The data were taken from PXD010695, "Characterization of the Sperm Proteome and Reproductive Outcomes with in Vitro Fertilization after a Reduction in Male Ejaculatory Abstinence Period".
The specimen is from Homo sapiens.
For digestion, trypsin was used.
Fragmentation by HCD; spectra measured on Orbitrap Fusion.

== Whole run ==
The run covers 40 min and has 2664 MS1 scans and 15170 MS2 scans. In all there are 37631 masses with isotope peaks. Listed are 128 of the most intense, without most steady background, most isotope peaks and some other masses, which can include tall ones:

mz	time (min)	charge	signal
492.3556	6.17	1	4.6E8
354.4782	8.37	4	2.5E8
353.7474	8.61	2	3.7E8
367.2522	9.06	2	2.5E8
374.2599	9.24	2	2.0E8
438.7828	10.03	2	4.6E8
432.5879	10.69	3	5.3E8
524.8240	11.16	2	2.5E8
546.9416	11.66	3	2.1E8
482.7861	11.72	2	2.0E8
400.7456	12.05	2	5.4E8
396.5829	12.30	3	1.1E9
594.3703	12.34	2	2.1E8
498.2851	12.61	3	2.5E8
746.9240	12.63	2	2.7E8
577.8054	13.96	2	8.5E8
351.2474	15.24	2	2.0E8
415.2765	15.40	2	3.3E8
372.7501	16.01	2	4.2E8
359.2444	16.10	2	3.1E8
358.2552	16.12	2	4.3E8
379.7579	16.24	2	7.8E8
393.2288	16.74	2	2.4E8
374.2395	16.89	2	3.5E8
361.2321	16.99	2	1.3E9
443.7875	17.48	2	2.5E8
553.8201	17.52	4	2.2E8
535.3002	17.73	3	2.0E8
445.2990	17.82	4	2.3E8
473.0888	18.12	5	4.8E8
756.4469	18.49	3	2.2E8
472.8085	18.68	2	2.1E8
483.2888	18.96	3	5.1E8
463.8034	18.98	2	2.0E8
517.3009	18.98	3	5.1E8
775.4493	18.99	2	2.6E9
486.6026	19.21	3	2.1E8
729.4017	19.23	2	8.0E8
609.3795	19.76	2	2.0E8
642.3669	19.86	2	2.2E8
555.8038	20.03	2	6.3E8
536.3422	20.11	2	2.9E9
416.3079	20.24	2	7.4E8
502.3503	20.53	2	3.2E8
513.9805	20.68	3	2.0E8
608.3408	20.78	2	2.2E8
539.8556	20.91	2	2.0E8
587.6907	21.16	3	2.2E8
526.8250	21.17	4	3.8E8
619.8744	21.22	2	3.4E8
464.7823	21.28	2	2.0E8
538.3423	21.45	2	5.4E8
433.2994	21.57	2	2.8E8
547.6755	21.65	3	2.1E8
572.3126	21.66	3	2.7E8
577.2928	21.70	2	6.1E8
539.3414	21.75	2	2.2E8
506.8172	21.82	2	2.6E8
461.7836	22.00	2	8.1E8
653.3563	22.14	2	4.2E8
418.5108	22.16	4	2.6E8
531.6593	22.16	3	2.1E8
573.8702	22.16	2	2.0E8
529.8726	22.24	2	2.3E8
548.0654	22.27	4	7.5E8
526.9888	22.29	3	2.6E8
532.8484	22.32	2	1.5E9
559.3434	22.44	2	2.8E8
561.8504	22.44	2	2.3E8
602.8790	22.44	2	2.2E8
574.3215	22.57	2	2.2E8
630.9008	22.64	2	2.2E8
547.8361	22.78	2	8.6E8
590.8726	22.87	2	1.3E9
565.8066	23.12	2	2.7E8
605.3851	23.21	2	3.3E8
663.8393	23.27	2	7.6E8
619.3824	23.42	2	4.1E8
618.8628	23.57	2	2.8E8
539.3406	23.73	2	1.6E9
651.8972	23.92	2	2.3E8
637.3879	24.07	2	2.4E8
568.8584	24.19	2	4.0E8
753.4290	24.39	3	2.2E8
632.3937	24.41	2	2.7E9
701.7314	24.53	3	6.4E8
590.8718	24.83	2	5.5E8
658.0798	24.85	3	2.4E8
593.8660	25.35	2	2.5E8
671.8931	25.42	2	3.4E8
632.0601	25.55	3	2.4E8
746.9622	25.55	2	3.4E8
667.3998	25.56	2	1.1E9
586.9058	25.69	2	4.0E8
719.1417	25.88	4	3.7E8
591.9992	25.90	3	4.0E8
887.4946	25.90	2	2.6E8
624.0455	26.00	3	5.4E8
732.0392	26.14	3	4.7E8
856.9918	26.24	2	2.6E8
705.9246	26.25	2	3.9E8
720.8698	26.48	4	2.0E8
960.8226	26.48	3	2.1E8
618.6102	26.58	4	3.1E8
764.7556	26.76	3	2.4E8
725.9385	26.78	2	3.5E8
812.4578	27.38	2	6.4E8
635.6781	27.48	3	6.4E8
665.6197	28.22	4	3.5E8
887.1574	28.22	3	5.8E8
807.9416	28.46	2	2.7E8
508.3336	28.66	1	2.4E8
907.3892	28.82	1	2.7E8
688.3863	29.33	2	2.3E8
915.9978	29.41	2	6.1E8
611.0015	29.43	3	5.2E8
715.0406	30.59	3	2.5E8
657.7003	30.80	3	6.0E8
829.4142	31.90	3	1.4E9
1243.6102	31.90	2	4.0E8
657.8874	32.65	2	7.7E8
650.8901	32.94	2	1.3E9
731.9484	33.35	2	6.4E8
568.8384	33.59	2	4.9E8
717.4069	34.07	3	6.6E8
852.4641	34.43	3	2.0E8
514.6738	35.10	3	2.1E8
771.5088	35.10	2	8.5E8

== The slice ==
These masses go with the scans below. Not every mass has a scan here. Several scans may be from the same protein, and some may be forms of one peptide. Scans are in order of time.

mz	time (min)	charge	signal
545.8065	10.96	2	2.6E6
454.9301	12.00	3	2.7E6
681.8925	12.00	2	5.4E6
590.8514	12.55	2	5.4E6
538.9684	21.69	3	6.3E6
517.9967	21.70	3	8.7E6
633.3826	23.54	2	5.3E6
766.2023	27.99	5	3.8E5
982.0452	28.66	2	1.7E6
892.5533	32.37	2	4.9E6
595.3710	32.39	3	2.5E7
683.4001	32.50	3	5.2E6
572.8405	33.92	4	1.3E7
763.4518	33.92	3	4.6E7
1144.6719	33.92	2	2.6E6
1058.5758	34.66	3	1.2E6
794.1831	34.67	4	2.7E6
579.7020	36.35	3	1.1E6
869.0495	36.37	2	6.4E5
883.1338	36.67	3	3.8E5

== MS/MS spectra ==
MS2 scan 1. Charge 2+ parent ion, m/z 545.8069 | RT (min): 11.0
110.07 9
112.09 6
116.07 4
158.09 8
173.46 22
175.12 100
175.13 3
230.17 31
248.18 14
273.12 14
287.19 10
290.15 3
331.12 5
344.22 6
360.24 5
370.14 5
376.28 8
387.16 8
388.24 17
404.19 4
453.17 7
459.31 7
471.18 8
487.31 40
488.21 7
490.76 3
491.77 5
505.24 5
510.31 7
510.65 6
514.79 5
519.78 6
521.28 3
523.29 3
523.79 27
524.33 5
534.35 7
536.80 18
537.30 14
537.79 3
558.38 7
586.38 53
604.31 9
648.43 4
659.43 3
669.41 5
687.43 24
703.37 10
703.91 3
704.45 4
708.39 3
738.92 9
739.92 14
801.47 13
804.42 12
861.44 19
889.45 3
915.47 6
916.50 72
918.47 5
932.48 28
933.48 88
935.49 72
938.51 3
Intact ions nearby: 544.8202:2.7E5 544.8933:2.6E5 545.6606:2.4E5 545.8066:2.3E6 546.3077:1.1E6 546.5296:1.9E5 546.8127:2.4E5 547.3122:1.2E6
Fragment ions: 175.12 = y(1) | 290.15 = y(2) | 404.19 = y(3) | 505.24 = y(4) | 604.31 = y(5) | 703.37 = y(6) | 804.42 = y(7) | 287.19 = b(1) | 388.24 = b(2) | 487.31 = b(3) | 586.38 = b(4) | 687.43 = b(5) | 801.47 = b(6) | 916.50 = b(7) | 158.09 = y(1)-17 | 273.12 = y(2)-17 | 387.16 = y(3)-17 | 488.21 = y(4)-17 | 669.41 = b(5)-18 | 360.24 = a(2) | 459.31 = a(3) | 558.38 = a(4) | 659.43 = a(5) | 536.80 = parent-18^2 | 537.30 = parent-17^2 | 331.12 = internal-TND | 112.09 = imm(R-17) | 230.17 = intact tag
ID: (+229.16)-GTVVTNDR
Est. probability: 99%
From: Plasma alpha-L-fucosidase (FUCA2, Q9BTY2)

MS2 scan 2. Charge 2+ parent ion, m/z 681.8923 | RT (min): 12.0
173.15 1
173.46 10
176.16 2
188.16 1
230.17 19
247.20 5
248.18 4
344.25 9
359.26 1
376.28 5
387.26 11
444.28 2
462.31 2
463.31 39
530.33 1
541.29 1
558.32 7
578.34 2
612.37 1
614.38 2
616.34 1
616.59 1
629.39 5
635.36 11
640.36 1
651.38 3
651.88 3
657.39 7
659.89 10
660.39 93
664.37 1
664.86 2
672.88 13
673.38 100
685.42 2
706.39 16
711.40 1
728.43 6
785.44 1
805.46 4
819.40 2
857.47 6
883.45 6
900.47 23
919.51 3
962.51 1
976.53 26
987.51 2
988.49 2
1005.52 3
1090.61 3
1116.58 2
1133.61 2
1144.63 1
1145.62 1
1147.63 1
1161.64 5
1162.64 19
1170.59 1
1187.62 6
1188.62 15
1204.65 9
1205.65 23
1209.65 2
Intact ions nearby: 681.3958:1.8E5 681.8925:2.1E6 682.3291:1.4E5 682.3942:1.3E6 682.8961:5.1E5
Fragment ions: 376.28 = y(1) | 463.31 = y(2) | 578.34 = y(3) | 635.36 = y(4) | 706.39 = y(5) | 805.46 = y(6) | 919.51 = y(7) | 976.53 = y(8) | 387.26 = b(1) | 444.28 = b(2) | 558.32 = b(3) | 657.39 = b(4) | 728.43 = b(5) | 785.44 = b(6) | 900.47 = b(7) | 987.51 = b(8) | 541.29 = b(3)-17 | 640.36 = b(4)-17 | 711.40 = b(5)-17 | 883.45 = b(7)-17 | 359.26 = a(1) | 530.33 = a(3) | 629.39 = a(4) | 672.88 = parent-18^2 | 673.38 = parent-17^2 | 230.17 = intact tag
ID: (+229.16)-R(+0.98)GNVAGDSK(+229.16)
Est. probability: 90%
From: Elongation factor 1-alpha 1 (EEF1A1, P68104) (or a close relative)

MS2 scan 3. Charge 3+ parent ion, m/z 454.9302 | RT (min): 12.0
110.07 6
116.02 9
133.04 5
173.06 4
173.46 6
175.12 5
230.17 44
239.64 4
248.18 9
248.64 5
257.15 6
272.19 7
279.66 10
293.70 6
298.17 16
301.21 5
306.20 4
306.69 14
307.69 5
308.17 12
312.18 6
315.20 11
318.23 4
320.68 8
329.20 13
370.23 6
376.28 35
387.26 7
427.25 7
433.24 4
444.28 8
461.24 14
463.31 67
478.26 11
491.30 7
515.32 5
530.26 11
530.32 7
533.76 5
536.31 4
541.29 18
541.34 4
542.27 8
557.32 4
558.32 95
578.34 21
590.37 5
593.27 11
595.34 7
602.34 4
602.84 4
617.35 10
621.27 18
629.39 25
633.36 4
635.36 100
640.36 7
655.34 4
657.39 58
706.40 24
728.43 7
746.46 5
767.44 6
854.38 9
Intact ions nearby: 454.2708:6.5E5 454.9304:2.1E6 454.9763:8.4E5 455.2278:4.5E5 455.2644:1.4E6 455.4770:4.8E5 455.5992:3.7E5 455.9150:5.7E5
The same neutral mass as scan 2, at another charge and at about the same time. Shared peaks include that scan's b(3), b(4), b(5), y(1), y(2), y(3), y(4) and y(5).
Fragment ions: 376.28 = y(1) | 463.31 = y(2) | 578.34 = y(3) | 635.36 = y(4) | 706.40 = y(5) | 387.26 = b(1) | 444.28 = b(2) | 558.32 = b(3) | 279.66 = b(3)^2 | 657.39 = b(4) | 329.20 = b(4)^2 | 728.43 = b(5) | 617.35 = y(4)-18 | 427.25 = b(2)-17 | 541.29 = b(3)-17 | 640.36 = b(4)-17 | 320.68 = b(4)-17^2 | 767.44 = b(6)-18 | 530.32 = a(3) | 629.39 = a(4) | 173.06 = internal-GD | 230.17 = intact tag
ID: (+229.16)-R(+0.98)GNVAGDSK(+229.16)
Est. probability: 90%
From: Elongation factor 1-alpha 1 (EEF1A1, P68104) (or a close relative)

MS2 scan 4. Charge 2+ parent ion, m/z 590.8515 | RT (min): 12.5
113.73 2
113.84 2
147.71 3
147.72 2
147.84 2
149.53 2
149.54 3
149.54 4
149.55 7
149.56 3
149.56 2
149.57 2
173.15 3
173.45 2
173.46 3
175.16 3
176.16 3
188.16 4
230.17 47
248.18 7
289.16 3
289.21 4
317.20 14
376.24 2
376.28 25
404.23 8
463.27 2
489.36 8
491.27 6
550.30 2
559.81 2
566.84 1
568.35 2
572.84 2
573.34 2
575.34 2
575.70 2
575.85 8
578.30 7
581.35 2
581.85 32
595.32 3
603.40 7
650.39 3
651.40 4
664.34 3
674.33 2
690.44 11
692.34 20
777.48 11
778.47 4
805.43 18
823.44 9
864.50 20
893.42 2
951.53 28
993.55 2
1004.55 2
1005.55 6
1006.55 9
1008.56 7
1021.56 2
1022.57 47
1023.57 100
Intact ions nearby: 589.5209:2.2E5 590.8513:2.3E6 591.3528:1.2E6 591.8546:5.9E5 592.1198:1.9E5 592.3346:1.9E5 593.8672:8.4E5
Fragment ions: 376.28 = y(1) | 489.36 = y(2) | 603.40 = y(3) | 690.44 = y(4) | 777.48 = y(5) | 864.50 = y(6) | 317.20 = b(1) | 404.23 = b(2) | 491.27 = b(3) | 578.30 = b(4) | 692.34 = b(5) | 805.43 = b(6) | 674.33 = b(5)-18 | 289.21 = a(1) | 376.24 = a(2) | 463.27 = a(3) | 550.30 = a(4) | 664.34 = a(5) | 581.85 = parent-18^2 | 230.17 = intact tag
ID: (+229.16)-SSSSNLK(+229.16)
Est. probability: 99%
From: Cullin-associated NEDD8-dissociated protein 1 (CAND1, Q86VP6) (or a close relative)

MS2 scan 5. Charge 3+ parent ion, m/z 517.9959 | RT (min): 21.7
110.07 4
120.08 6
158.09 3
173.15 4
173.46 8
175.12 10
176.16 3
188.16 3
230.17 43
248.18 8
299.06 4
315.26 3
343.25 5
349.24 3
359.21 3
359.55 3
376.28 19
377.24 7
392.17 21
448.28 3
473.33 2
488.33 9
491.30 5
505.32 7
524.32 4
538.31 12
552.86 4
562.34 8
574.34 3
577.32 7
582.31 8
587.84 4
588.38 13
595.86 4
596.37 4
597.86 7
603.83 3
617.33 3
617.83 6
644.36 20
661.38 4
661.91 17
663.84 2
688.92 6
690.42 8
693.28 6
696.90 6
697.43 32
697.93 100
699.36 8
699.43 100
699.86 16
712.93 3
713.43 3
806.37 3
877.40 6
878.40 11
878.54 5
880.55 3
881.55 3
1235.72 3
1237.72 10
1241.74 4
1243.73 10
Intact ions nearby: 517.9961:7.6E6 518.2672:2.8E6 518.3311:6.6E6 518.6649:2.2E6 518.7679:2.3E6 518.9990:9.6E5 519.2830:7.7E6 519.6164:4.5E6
Fragment ions: 376.28 = y(1) | 505.32 = y(2) | 488.33 = y(4)^2 | 552.86 = y(5)^2 | 588.38 = y(6)^2 | 377.24 = b(1) | 448.28 = b(2) | 577.32 = b(3) | 349.24 = a(1) | 120.08 = imm(F) | 230.17 = intact tag
ID: (+229.16)-FAELK(+229.16)EK(+229.16)
Est. probability: 90%
From: Elongation factor 1-alpha 1 (EEF1A1, P68104) (or a close relative)

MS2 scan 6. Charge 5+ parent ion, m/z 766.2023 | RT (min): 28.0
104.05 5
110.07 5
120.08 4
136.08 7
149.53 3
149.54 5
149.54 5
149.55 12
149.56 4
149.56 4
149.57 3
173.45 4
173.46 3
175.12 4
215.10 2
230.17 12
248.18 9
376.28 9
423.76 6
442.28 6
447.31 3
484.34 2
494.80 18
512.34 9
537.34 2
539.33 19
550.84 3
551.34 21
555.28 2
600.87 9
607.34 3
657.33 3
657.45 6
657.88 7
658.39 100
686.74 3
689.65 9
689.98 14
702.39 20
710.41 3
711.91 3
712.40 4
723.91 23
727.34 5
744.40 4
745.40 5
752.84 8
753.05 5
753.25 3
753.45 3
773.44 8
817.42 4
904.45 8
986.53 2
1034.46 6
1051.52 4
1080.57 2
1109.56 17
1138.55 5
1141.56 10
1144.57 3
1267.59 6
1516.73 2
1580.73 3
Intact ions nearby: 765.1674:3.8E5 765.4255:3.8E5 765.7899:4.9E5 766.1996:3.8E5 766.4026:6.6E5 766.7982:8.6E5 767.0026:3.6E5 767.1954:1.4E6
Fragment ions: 175.12 = y(1) | 442.28 = y(4) | 539.33 = y(5) | 702.39 = y(6) | 817.42 = y(7) | 904.45 = y(8) | 1051.52 = y(9) | 1138.55 = y(10) | 1267.59 = y(11) | 1141.56 = y(18)^2 | 423.76 = b(4)^2 | 494.80 = b(6)^2 | 551.34 = b(7)^2 | 600.87 = b(8)^2 | 658.39 = b(9)^2 | 723.91 = b(10)^2 | 773.44 = b(11)^2 | 1109.56 = y(18)-64^2 | 215.10 = internal-VD | 512.34 = internal-PGK(+229.16) | 104.05 = imm(M) | 120.08 = imm(F) | 136.08 = imm(Y) | 230.17 = intact tag
ID: (+229.16)-K(+229.16)SGDAAIVDMVPGK(+229.16)PM(+15.99)C(+57.02)VESFSDYPPLGR
Est. probability: 75%
Other contenders: (+229.16)-K(+229.16)SGDAAIVDMVP(+15.99)GK(+229.16)PMC(+57.02)VESFSDYPPLGR, 20%
From: Elongation factor 1-alpha 1 (EEF1A1, P68104) (or a close relative)

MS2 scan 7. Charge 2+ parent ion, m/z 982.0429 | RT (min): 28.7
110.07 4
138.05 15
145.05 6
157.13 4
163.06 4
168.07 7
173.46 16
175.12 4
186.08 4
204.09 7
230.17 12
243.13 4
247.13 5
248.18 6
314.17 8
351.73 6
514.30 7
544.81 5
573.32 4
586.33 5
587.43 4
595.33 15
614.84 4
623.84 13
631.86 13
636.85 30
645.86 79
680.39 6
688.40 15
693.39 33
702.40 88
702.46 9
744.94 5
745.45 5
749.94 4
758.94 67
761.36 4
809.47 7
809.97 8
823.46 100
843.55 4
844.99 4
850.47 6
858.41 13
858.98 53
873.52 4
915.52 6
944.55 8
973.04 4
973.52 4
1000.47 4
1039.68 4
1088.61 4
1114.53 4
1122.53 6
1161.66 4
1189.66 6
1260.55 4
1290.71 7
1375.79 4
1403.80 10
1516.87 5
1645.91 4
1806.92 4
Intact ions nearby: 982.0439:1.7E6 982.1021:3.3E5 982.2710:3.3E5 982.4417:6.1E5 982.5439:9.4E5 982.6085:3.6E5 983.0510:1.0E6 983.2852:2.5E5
Fragment ions: 247.13 = y(2) | 587.43 = b(1) | 702.46 = b(2) | 873.52 = b(4) | 944.55 = b(5) | 1088.61 = b(7) | 544.81 = b(7)^2 | 1189.66 = b(8) | 595.33 = b(8)^2 | 1290.71 = b(9) | 645.86 = b(9)^2 | 1403.80 = b(10) | 702.40 = b(10)^2 | 1516.87 = b(11) | 758.94 = b(11)^2 | 1645.91 = b(12) | 823.46 = b(12)^2 | 858.98 = b(13)^2 | 915.52 = b(14)^2 | 586.33 = b(8)-18^2 | 636.85 = b(9)-18^2 | 693.39 = b(10)-18^2 | 749.94 = b(11)-18^2 | 850.47 = b(13)-17^2 | 1161.66 = a(8) | 1375.79 = a(10) | 973.04 = parent-18^2 | 973.52 = parent-17^2 | 243.13 = internal-LE | 314.17 = internal-LEA | 230.17 = intact tag
ID: (+229.16)-K(+229.16)DGNASGTTLLEALD
Est. probability: 99%
From: Elongation factor 1-alpha 1 (EEF1A1, P68104) (or a close relative)

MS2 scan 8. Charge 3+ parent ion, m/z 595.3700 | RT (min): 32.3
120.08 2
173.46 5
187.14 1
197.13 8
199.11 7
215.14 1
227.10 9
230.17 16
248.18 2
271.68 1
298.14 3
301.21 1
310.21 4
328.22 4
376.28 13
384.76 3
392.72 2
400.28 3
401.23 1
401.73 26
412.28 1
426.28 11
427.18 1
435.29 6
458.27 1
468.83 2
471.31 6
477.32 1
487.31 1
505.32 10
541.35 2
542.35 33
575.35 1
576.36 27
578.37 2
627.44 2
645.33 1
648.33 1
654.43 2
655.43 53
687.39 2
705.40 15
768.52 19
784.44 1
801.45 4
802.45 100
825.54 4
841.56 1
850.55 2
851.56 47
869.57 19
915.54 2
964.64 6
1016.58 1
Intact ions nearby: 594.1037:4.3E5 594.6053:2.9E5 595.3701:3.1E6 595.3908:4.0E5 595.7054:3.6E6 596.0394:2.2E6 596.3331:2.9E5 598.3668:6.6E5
Fragment ions: 376.28 = y(1) | 505.32 = y(2) | 576.36 = y(3) | 705.40 = y(4) | 802.45 = y(5) | 401.73 = y(5)^2 | 915.54 = y(6) | 458.27 = y(6)^2 | 1016.58 = y(7) | 301.21 = b(1) | 400.28 = b(2) | 471.31 = b(3) | 542.35 = b(4) | 655.43 = b(5) | 768.52 = b(6) | 869.57 = b(7) | 487.31 = y(2)-18 | 687.39 = y(4)-18 | 784.44 = y(5)-18 | 392.72 = y(5)-18^2 | 851.56 = b(7)-18 | 964.64 = b(8)-18 | 627.44 = a(5) | 187.14 = internal-LT-28 | 197.13 = internal-LT-18 | 199.11 = internal-PE-28 | 215.14 = internal-LT | 227.10 = internal-PE | 298.14 = internal-PEA | 310.21 = internal-LLT-18 | 328.22 = internal-LLT | 427.18 = internal-PEAE | 230.17 = intact tag
ID: (+229.16)-AVAALLTIPEAEK(+229.16)
Est. probability: 99%
From: Cullin-associated NEDD8-dissociated protein 1 (CAND1, Q86VP6)

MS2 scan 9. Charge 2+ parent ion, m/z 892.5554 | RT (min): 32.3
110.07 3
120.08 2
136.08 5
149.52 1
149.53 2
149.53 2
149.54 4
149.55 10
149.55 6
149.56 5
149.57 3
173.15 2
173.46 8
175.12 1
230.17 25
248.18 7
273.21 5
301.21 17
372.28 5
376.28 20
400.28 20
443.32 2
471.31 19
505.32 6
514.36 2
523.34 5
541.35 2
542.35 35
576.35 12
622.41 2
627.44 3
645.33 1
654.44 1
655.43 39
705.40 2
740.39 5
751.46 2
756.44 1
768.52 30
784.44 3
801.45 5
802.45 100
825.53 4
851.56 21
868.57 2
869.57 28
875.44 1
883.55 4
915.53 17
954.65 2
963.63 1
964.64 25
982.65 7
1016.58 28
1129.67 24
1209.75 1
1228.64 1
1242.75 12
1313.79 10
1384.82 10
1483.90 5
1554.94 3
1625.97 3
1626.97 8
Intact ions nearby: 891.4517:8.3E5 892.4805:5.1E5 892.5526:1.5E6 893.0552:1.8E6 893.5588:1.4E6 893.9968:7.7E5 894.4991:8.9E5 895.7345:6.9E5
The same neutral mass as scan 8, at another charge and at about the same time. The peaks in common include that scan's b(7), y(1), y(2), y(3), y(4), y(5), y(6) and y(7).
Fragment ions: 376.28 = y(1) | 505.32 = y(2) | 576.35 = y(3) | 705.40 = y(4) | 802.45 = y(5) | 915.53 = y(6) | 1016.58 = y(7) | 1129.67 = y(8) | 1242.75 = y(9) | 1313.79 = y(10) | 1384.82 = y(11) | 1483.90 = y(12) | 301.21 = b(1) | 400.28 = b(2) | 471.31 = b(3) | 542.35 = b(4) | 655.43 = b(5) | 768.52 = b(6) | 869.57 = b(7) | 982.65 = b(8) | 784.44 = y(5)-18 | 851.56 = b(7)-18 | 964.64 = b(8)-18 | 273.21 = a(1) | 372.28 = a(2) | 443.32 = a(3) | 514.36 = a(4) | 627.44 = a(5) | 954.65 = a(8) | 883.55 = parent-18^2 | 230.17 = intact tag
ID: (+229.16)-AVAALLTIPEAEK(+229.16)
Est. probability: 99%
From: Cullin-associated NEDD8-dissociated protein 1 (CAND1, Q86VP6)

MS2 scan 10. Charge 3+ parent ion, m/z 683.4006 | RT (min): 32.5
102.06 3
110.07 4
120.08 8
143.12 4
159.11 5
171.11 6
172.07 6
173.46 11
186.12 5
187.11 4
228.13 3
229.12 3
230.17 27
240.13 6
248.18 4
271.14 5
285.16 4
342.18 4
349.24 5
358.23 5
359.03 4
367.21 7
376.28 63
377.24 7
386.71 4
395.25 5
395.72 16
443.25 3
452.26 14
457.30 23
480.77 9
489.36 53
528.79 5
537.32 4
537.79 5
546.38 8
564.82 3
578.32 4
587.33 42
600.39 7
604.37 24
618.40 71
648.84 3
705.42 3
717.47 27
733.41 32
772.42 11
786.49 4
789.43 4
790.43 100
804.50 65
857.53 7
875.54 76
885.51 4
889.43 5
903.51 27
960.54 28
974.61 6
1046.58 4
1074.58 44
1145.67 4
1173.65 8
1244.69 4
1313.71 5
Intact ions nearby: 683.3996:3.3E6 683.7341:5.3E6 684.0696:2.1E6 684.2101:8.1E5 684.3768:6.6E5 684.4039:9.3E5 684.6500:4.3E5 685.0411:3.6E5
Fragment ions: 376.28 = y(1) | 489.36 = y(2) | 618.40 = y(3) | 717.47 = y(4) | 804.50 = y(5) | 875.54 = y(6) | 974.61 = y(7) | 1145.67 = y(9) | 358.23 = b(2) | 457.30 = b(3) | 604.37 = b(4) | 733.41 = b(5) | 790.43 = b(6) | 903.51 = b(7) | 960.54 = b(8) | 1074.58 = b(9) | 1173.65 = b(10) | 1244.69 = b(11) | 600.39 = y(3)-18 | 786.49 = y(5)-18 | 857.53 = y(6)-18 | 772.42 = b(6)-18 | 1313.71 = b(12)-18 | 705.42 = a(5) | 1046.58 = a(9) | 143.12 = internal-AV-28 | 159.11 = internal-SV-28 | 171.11 = internal-AV | 172.07 = internal-GN | 187.11 = internal-SV | 228.13 = internal-GLG | 229.12 = internal-VE | 271.14 = internal-GNV | 285.16 = internal-LGN | 342.18 = internal-GLGN | 102.06 = imm(E) | 120.08 = imm(F) | 230.17 = intact tag
ID: (+229.16)-GAVFEGLGNVASVELK(+229.16)
Est. probability: 99%
From: Protein Njmu-R1 (C17orf75, Q9HAS0)

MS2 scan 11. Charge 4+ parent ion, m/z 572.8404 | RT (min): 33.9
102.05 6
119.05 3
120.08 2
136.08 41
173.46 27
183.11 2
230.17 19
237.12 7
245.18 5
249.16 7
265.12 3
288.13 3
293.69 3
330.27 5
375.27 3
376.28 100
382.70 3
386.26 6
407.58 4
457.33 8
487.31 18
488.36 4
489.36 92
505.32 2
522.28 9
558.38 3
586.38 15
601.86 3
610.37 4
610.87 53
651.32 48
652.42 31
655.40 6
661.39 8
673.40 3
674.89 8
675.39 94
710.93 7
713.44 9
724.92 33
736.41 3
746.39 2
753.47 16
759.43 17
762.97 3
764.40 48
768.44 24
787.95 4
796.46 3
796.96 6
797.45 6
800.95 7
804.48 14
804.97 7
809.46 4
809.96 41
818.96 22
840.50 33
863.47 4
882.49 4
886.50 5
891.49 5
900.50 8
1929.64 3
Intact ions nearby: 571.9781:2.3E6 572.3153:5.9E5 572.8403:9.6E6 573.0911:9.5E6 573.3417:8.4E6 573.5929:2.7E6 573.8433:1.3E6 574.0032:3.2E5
Fragment ions: 376.28 = y(1) | 489.36 = y(2) | 245.18 = y(2)^2 | 652.42 = y(3) | 753.47 = y(4) | 840.50 = y(5) | 713.44 = y(8)^2 | 762.97 = y(9)^2 | 522.28 = b(2) | 651.32 = b(3) | 764.40 = b(4) | 863.47 = b(5) | 610.87 = b(6)^2 | 675.39 = b(7)^2 | 724.92 = b(8)^2 | 768.44 = b(9)^2 | 818.96 = b(10)^2 | 900.50 = b(11)^2 | 746.39 = b(4)-18 | 601.86 = b(6)-18^2 | 759.43 = b(9)-18^2 | 809.96 = b(10)-18^2 | 891.49 = b(11)-18^2 | 736.41 = a(4) | 237.12 = internal-TY-28 | 265.12 = internal-TY | 457.33 = internal-VK(+229.16) | 487.31 = internal-K(+229.16)E | 586.38 = internal-VK(+229.16)E | 102.05 = imm(E) | 136.08 = imm(Y) | 230.17 = intact tag
ID: (+229.16)-YEEIVK(+229.16)EVSTYIK(+229.16)
Est. probability: 99%
From: Elongation factor 1-alpha 1 (EEF1A1, P68104) (or a close relative)

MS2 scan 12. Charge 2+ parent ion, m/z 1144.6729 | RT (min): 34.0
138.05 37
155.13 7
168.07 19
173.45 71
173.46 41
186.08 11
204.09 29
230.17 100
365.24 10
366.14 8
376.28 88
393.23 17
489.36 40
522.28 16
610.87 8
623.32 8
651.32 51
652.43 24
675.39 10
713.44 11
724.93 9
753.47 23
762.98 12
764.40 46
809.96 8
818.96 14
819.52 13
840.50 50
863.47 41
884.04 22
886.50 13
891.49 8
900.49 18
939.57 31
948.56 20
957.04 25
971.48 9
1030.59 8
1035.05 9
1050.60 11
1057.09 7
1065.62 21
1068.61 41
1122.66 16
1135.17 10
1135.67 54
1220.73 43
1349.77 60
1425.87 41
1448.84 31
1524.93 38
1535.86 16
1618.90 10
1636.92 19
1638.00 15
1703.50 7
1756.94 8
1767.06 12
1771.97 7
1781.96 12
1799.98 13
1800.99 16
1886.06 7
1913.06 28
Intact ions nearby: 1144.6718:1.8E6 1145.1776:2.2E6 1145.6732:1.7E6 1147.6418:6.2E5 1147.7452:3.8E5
Same neutral mass as scan 11, at another charge and at about the same time. Recurring here: that scan's b(11)^2, y(1), y(2), y(3), y(4), y(5), y(8)^2 and y(9)^2.
Fragment ions: 376.28 = y(1) | 489.36 = y(2) | 652.43 = y(3) | 753.47 = y(4) | 840.50 = y(5) | 939.57 = y(6) | 1068.61 = y(7) | 1425.87 = y(8) | 713.44 = y(8)^2 | 1524.93 = y(9) | 762.98 = y(9)^2 | 819.52 = y(10)^2 | 1767.06 = y(11) | 884.04 = y(11)^2 | 948.56 = y(12)^2 | 393.23 = b(1) | 522.28 = b(2) | 651.32 = b(3) | 764.40 = b(4) | 863.47 = b(5) | 1220.73 = b(6) | 610.87 = b(6)^2 | 1349.77 = b(7) | 675.39 = b(7)^2 | 1448.84 = b(8) | 724.93 = b(8)^2 | 1535.86 = b(9) | 1636.92 = b(10) | 818.96 = b(10)^2 | 1799.98 = b(11) | 900.49 = b(11)^2 | 1913.06 = b(12) | 957.04 = b(12)^2 | 1050.60 = y(7)-18 | 1618.90 = b(10)-18 | 809.96 = b(10)-18^2 | 1781.96 = b(11)-18 | 891.49 = b(11)-18^2 | 365.24 = a(1) | 623.32 = a(3) | 1135.67 = parent-18^2 | 230.17 = intact tag | 1800.99 = b(11) 13C
ID: (+229.16)-YEEIVK(+229.16)EVSTYIK(+229.16)
Est. probability: 99%
From: Elongation factor 1-alpha 1 (EEF1A1, P68104) (or a close relative)

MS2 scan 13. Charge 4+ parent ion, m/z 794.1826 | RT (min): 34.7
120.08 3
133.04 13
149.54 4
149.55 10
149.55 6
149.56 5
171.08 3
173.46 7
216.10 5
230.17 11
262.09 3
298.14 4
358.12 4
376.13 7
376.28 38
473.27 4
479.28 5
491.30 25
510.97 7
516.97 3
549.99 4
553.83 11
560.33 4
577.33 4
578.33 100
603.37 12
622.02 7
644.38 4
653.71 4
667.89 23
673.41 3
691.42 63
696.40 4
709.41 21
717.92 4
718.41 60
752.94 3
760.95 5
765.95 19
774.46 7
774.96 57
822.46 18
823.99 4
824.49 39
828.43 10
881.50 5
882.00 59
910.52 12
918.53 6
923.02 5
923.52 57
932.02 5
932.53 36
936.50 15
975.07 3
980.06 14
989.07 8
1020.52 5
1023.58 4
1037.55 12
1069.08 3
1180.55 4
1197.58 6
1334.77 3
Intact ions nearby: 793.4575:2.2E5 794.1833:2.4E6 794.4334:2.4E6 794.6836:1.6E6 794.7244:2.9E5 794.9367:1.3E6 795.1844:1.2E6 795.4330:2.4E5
Fragment ions: 376.28 = y(1) | 491.30 = y(2) | 578.33 = y(3) | 691.42 = y(4) | 822.46 = y(5) | 936.50 = y(6) | 1037.55 = y(7) | 1197.58 = y(8) | 553.83 = b(5)^2 | 603.37 = b(6)^2 | 1334.77 = b(7) | 667.89 = b(7)^2 | 718.41 = b(8)^2 | 774.96 = b(9)^2 | 824.49 = b(10)^2 | 882.00 = b(11)^2 | 932.53 = b(12)^2 | 989.07 = b(13)^2 | 1069.08 = b(14)^2 | 560.33 = y(3)-18 | 673.41 = y(4)-18 | 1020.52 = y(7)-17 | 1180.55 = y(8)-17 | 709.41 = b(8)-18^2 | 765.95 = b(9)-18^2 | 923.52 = b(12)-18^2 | 980.06 = b(13)-18^2 | 216.10 = internal-TN | 262.09 = internal-C(+57.02)T | 358.12 = internal-C(+57.02)TN-18 | 376.13 = internal-C(+57.02)TN | 133.04 = imm(C(cam)) | 230.17 = intact tag
ID: (+229.16)-VK(+229.16)EYQVETIVDTLC(+57.02)TNMLSDK(+229.16)
Est. probability: 99%
From: Cullin-associated NEDD8-dissociated protein 1 (CAND1, Q86VP6)

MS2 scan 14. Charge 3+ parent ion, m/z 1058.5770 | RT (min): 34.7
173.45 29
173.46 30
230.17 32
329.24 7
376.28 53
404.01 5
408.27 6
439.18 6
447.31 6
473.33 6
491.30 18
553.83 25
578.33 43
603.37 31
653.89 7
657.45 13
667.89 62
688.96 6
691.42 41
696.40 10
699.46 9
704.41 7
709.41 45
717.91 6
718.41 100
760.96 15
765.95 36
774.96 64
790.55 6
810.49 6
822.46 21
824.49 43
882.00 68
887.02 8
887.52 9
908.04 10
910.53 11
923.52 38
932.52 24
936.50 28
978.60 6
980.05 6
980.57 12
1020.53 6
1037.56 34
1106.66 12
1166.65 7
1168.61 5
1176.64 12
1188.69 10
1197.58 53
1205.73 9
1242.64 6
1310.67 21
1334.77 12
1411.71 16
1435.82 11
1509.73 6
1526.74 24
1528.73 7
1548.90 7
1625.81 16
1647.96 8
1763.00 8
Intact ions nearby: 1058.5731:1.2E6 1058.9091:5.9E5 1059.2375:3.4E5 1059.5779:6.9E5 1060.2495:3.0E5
The same neutral mass as scan 13, at another charge and at about the same time. The peaks in common include that scan's y(1), y(2), y(3), y(4), y(5), y(6), y(7) and y(8).
Fragment ions: 376.28 = y(1) | 491.30 = y(2) | 578.33 = y(3) | 691.42 = y(4) | 822.46 = y(5) | 936.50 = y(6) | 1037.56 = y(7) | 1197.58 = y(8) | 1310.67 = y(9) | 1411.71 = y(10) | 1526.74 = y(11) | 1625.81 = y(12) | 329.24 = b(1) | 408.27 = b(3)^2 | 978.60 = b(4) | 1106.66 = b(5) | 553.83 = b(5)^2 | 1205.73 = b(6) | 603.37 = b(6)^2 | 1334.77 = b(7) | 667.89 = b(7)^2 | 1435.82 = b(8) | 718.41 = b(8)^2 | 1548.90 = b(9) | 774.96 = b(9)^2 | 1647.96 = b(10) | 824.49 = b(10)^2 | 1763.00 = b(11) | 882.00 = b(11)^2 | 932.52 = b(12)^2 | 1176.64 = b(16)^2 | 1020.53 = y(7)-17 | 1188.69 = b(6)-17 | 709.41 = b(8)-18^2 | 765.95 = b(9)-18^2 | 923.52 = b(12)-18^2 | 980.05 = b(13)-18^2 | 230.17 = intact tag
ID: (+229.16)-VK(+229.16)EYQVETIVDTLC(+57.02)TNMLSDK(+229.16)
Est. probability: 99%
From: Cullin-associated NEDD8-dissociated protein 1 (CAND1, Q86VP6)

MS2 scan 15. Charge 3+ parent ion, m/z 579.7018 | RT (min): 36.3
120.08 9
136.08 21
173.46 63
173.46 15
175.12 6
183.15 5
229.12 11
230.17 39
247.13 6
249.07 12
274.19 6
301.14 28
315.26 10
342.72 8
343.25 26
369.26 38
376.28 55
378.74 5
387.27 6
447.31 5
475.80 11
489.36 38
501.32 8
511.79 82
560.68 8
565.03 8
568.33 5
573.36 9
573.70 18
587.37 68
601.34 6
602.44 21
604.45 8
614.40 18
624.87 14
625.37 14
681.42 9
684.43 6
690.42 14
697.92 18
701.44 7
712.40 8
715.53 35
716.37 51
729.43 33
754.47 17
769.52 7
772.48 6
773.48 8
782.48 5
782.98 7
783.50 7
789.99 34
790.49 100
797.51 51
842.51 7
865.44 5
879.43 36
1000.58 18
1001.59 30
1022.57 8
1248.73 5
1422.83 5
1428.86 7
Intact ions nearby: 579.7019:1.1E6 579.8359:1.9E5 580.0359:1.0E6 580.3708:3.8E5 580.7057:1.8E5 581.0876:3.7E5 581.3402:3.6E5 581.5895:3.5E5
Fragment ions: 376.28 = y(1) | 489.36 = y(2) | 602.44 = y(3) | 715.53 = y(4) | 697.92 = y(11)^2 | 343.25 = b(1) | 501.32 = b(3) | 614.40 = b(4) | 701.44 = b(5) | 772.48 = b(6) | 1022.57 = b(8) | 1248.73 = b(10) | 754.47 = b(6)-18 | 315.26 = a(1) | 573.70 = parent-18^3 | 230.17 = intact tag
ID: (+229.16)-LGTLSALDILIK(+229.16) and a sodium ion in place of a proton (+21.982 Da), position not fixed by the fragments
Est. probability: 90%
From: Cullin-associated NEDD8-dissociated protein 1 (CAND1, Q86VP6)

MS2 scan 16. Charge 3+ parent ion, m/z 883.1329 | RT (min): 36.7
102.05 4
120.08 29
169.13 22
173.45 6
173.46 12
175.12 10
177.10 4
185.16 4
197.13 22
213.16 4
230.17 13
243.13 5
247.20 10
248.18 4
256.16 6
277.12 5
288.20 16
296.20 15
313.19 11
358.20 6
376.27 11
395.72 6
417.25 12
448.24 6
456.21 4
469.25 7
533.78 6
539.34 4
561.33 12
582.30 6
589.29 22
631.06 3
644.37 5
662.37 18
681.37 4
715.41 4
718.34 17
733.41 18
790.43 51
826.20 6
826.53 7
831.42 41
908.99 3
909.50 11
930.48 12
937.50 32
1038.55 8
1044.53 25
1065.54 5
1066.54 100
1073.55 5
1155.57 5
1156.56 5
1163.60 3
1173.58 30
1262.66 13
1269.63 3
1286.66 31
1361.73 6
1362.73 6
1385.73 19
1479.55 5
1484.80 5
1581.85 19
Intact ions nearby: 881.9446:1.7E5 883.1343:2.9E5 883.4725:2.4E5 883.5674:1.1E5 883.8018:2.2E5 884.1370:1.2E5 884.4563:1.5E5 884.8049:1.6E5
Fragment ions: 175.12 = y(1) | 288.20 = y(2) | 417.25 = y(3) | 589.29 = y(5) | 718.34 = y(6) | 831.42 = y(7) | 930.48 = y(8) | 1044.53 = y(9) | 1173.58 = y(10) | 1286.66 = y(11) | 1385.73 = y(12) | 1484.80 = y(13) | 1581.85 = y(14) | 448.24 = b(2) | 561.33 = b(3) | 662.37 = b(4) | 733.41 = b(5) | 790.43 = b(6) | 937.50 = b(7) | 1066.54 = b(8) | 1163.60 = b(9) | 1262.66 = b(10) | 1361.73 = b(11) | 1155.57 = y(10)-18 | 1269.63 = y(11)-17 | 644.37 = b(4)-18 | 715.41 = b(5)-18 | 909.50 = a(7) | 1038.55 = a(8) | 169.13 = internal-PV-28 | 185.16 = internal-VI-28 | 197.13 = internal-PV | 213.16 = internal-VI | 243.13 = internal-IE | 277.12 = internal-FE | 296.20 = internal-PVV | 102.05 = imm(E) | 120.08 = imm(F) | 230.17 = intact tag | 1362.73 = b(11) 13C
ID: (+229.16)-SMITAGFEPVVIENVLEGDELR
Est. probability: 99%
From: O-phosphoseryl-tRNA(Sec) selenium transferase (SEPSECS, Q9HD40)

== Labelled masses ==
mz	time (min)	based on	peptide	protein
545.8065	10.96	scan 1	(+229.16)-GTVVTNDR	FUCA2
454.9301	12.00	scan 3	(+229.16)-R(+0.98)GNVAGDSK(+229.16)	EEF1A1 (or a close relative)
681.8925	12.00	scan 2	(+229.16)-R(+0.98)GNVAGDSK(+229.16)	EEF1A1 (or a close relative)
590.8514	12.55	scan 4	(+229.16)-SSSSNLK(+229.16)	CAND1 (or a close relative)
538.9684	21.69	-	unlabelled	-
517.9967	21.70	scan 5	(+229.16)-FAELK(+229.16)EK(+229.16)	EEF1A1 (or a close relative)
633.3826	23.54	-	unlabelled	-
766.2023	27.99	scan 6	(+229.16)-K(+229.16)SGDAAIVDMVPGK(+229.16)PM(+15.99)C(+57.02)VESFSDYPPLGR (site uncertain)	EEF1A1 (or a close relative)
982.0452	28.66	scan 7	(+229.16)-K(+229.16)DGNASGTTLLEALD	EEF1A1 (or a close relative)
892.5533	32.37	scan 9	(+229.16)-AVAALLTIPEAEK(+229.16)	CAND1
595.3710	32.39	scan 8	(+229.16)-AVAALLTIPEAEK(+229.16)	CAND1
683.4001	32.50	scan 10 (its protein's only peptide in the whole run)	(+229.16)-GAVFEGLGNVASVELK(+229.16)	C17orf75 (rests on one peptide)
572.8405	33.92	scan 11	(+229.16)-YEEIVK(+229.16)EVSTYIK(+229.16)	EEF1A1 (or a close relative)
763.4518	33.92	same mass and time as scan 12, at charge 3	(+229.16)-YEEIVK(+229.16)EVSTYIK(+229.16)	EEF1A1 (or a close relative)
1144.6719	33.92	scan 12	(+229.16)-YEEIVK(+229.16)EVSTYIK(+229.16)	EEF1A1 (or a close relative)
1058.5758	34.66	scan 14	(+229.16)-VK(+229.16)EYQVETIVDTLC(+57.02)TNMLSDK(+229.16)	CAND1
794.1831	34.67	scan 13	(+229.16)-VK(+229.16)EYQVETIVDTLC(+57.02)TNMLSDK(+229.16)	CAND1
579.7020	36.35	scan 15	(+229.16)-LGTLSALDILIK(+229.16) with a sodium ion in place of a proton (+21.982 Da); the site is not settled	CAND1
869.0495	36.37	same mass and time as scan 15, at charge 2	(+229.16)-LGTLSALDILIK(+229.16) plus a sodium ion in place of a proton (+21.982 Da), site not determined	CAND1
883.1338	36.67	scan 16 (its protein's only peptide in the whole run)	(+229.16)-SMITAGFEPVVIENVLEGDELR	SEPSECS (rests on one peptide)

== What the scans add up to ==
- Scans 2, 3, 5, 6, 7, 11 and 12: 5 peptides of Elongation factor 1-alpha 1 (EEF1A1, P68104). These scans cover residues 167-179, 219-233, 322-330, 372-378 and 395-423 of its 462 residues. Each could also come from a close relative.
- Scans 4, 8, 9, 13, 14 and 15: 4 peptides of Cullin-associated NEDD8-dissociated protein 1 (CAND1, Q86VP6). These scans cover residues 79-99, 488-494, 668-679 and 1179-1191 of its 1230 residues. 1 of the peptides could also come from a close relative.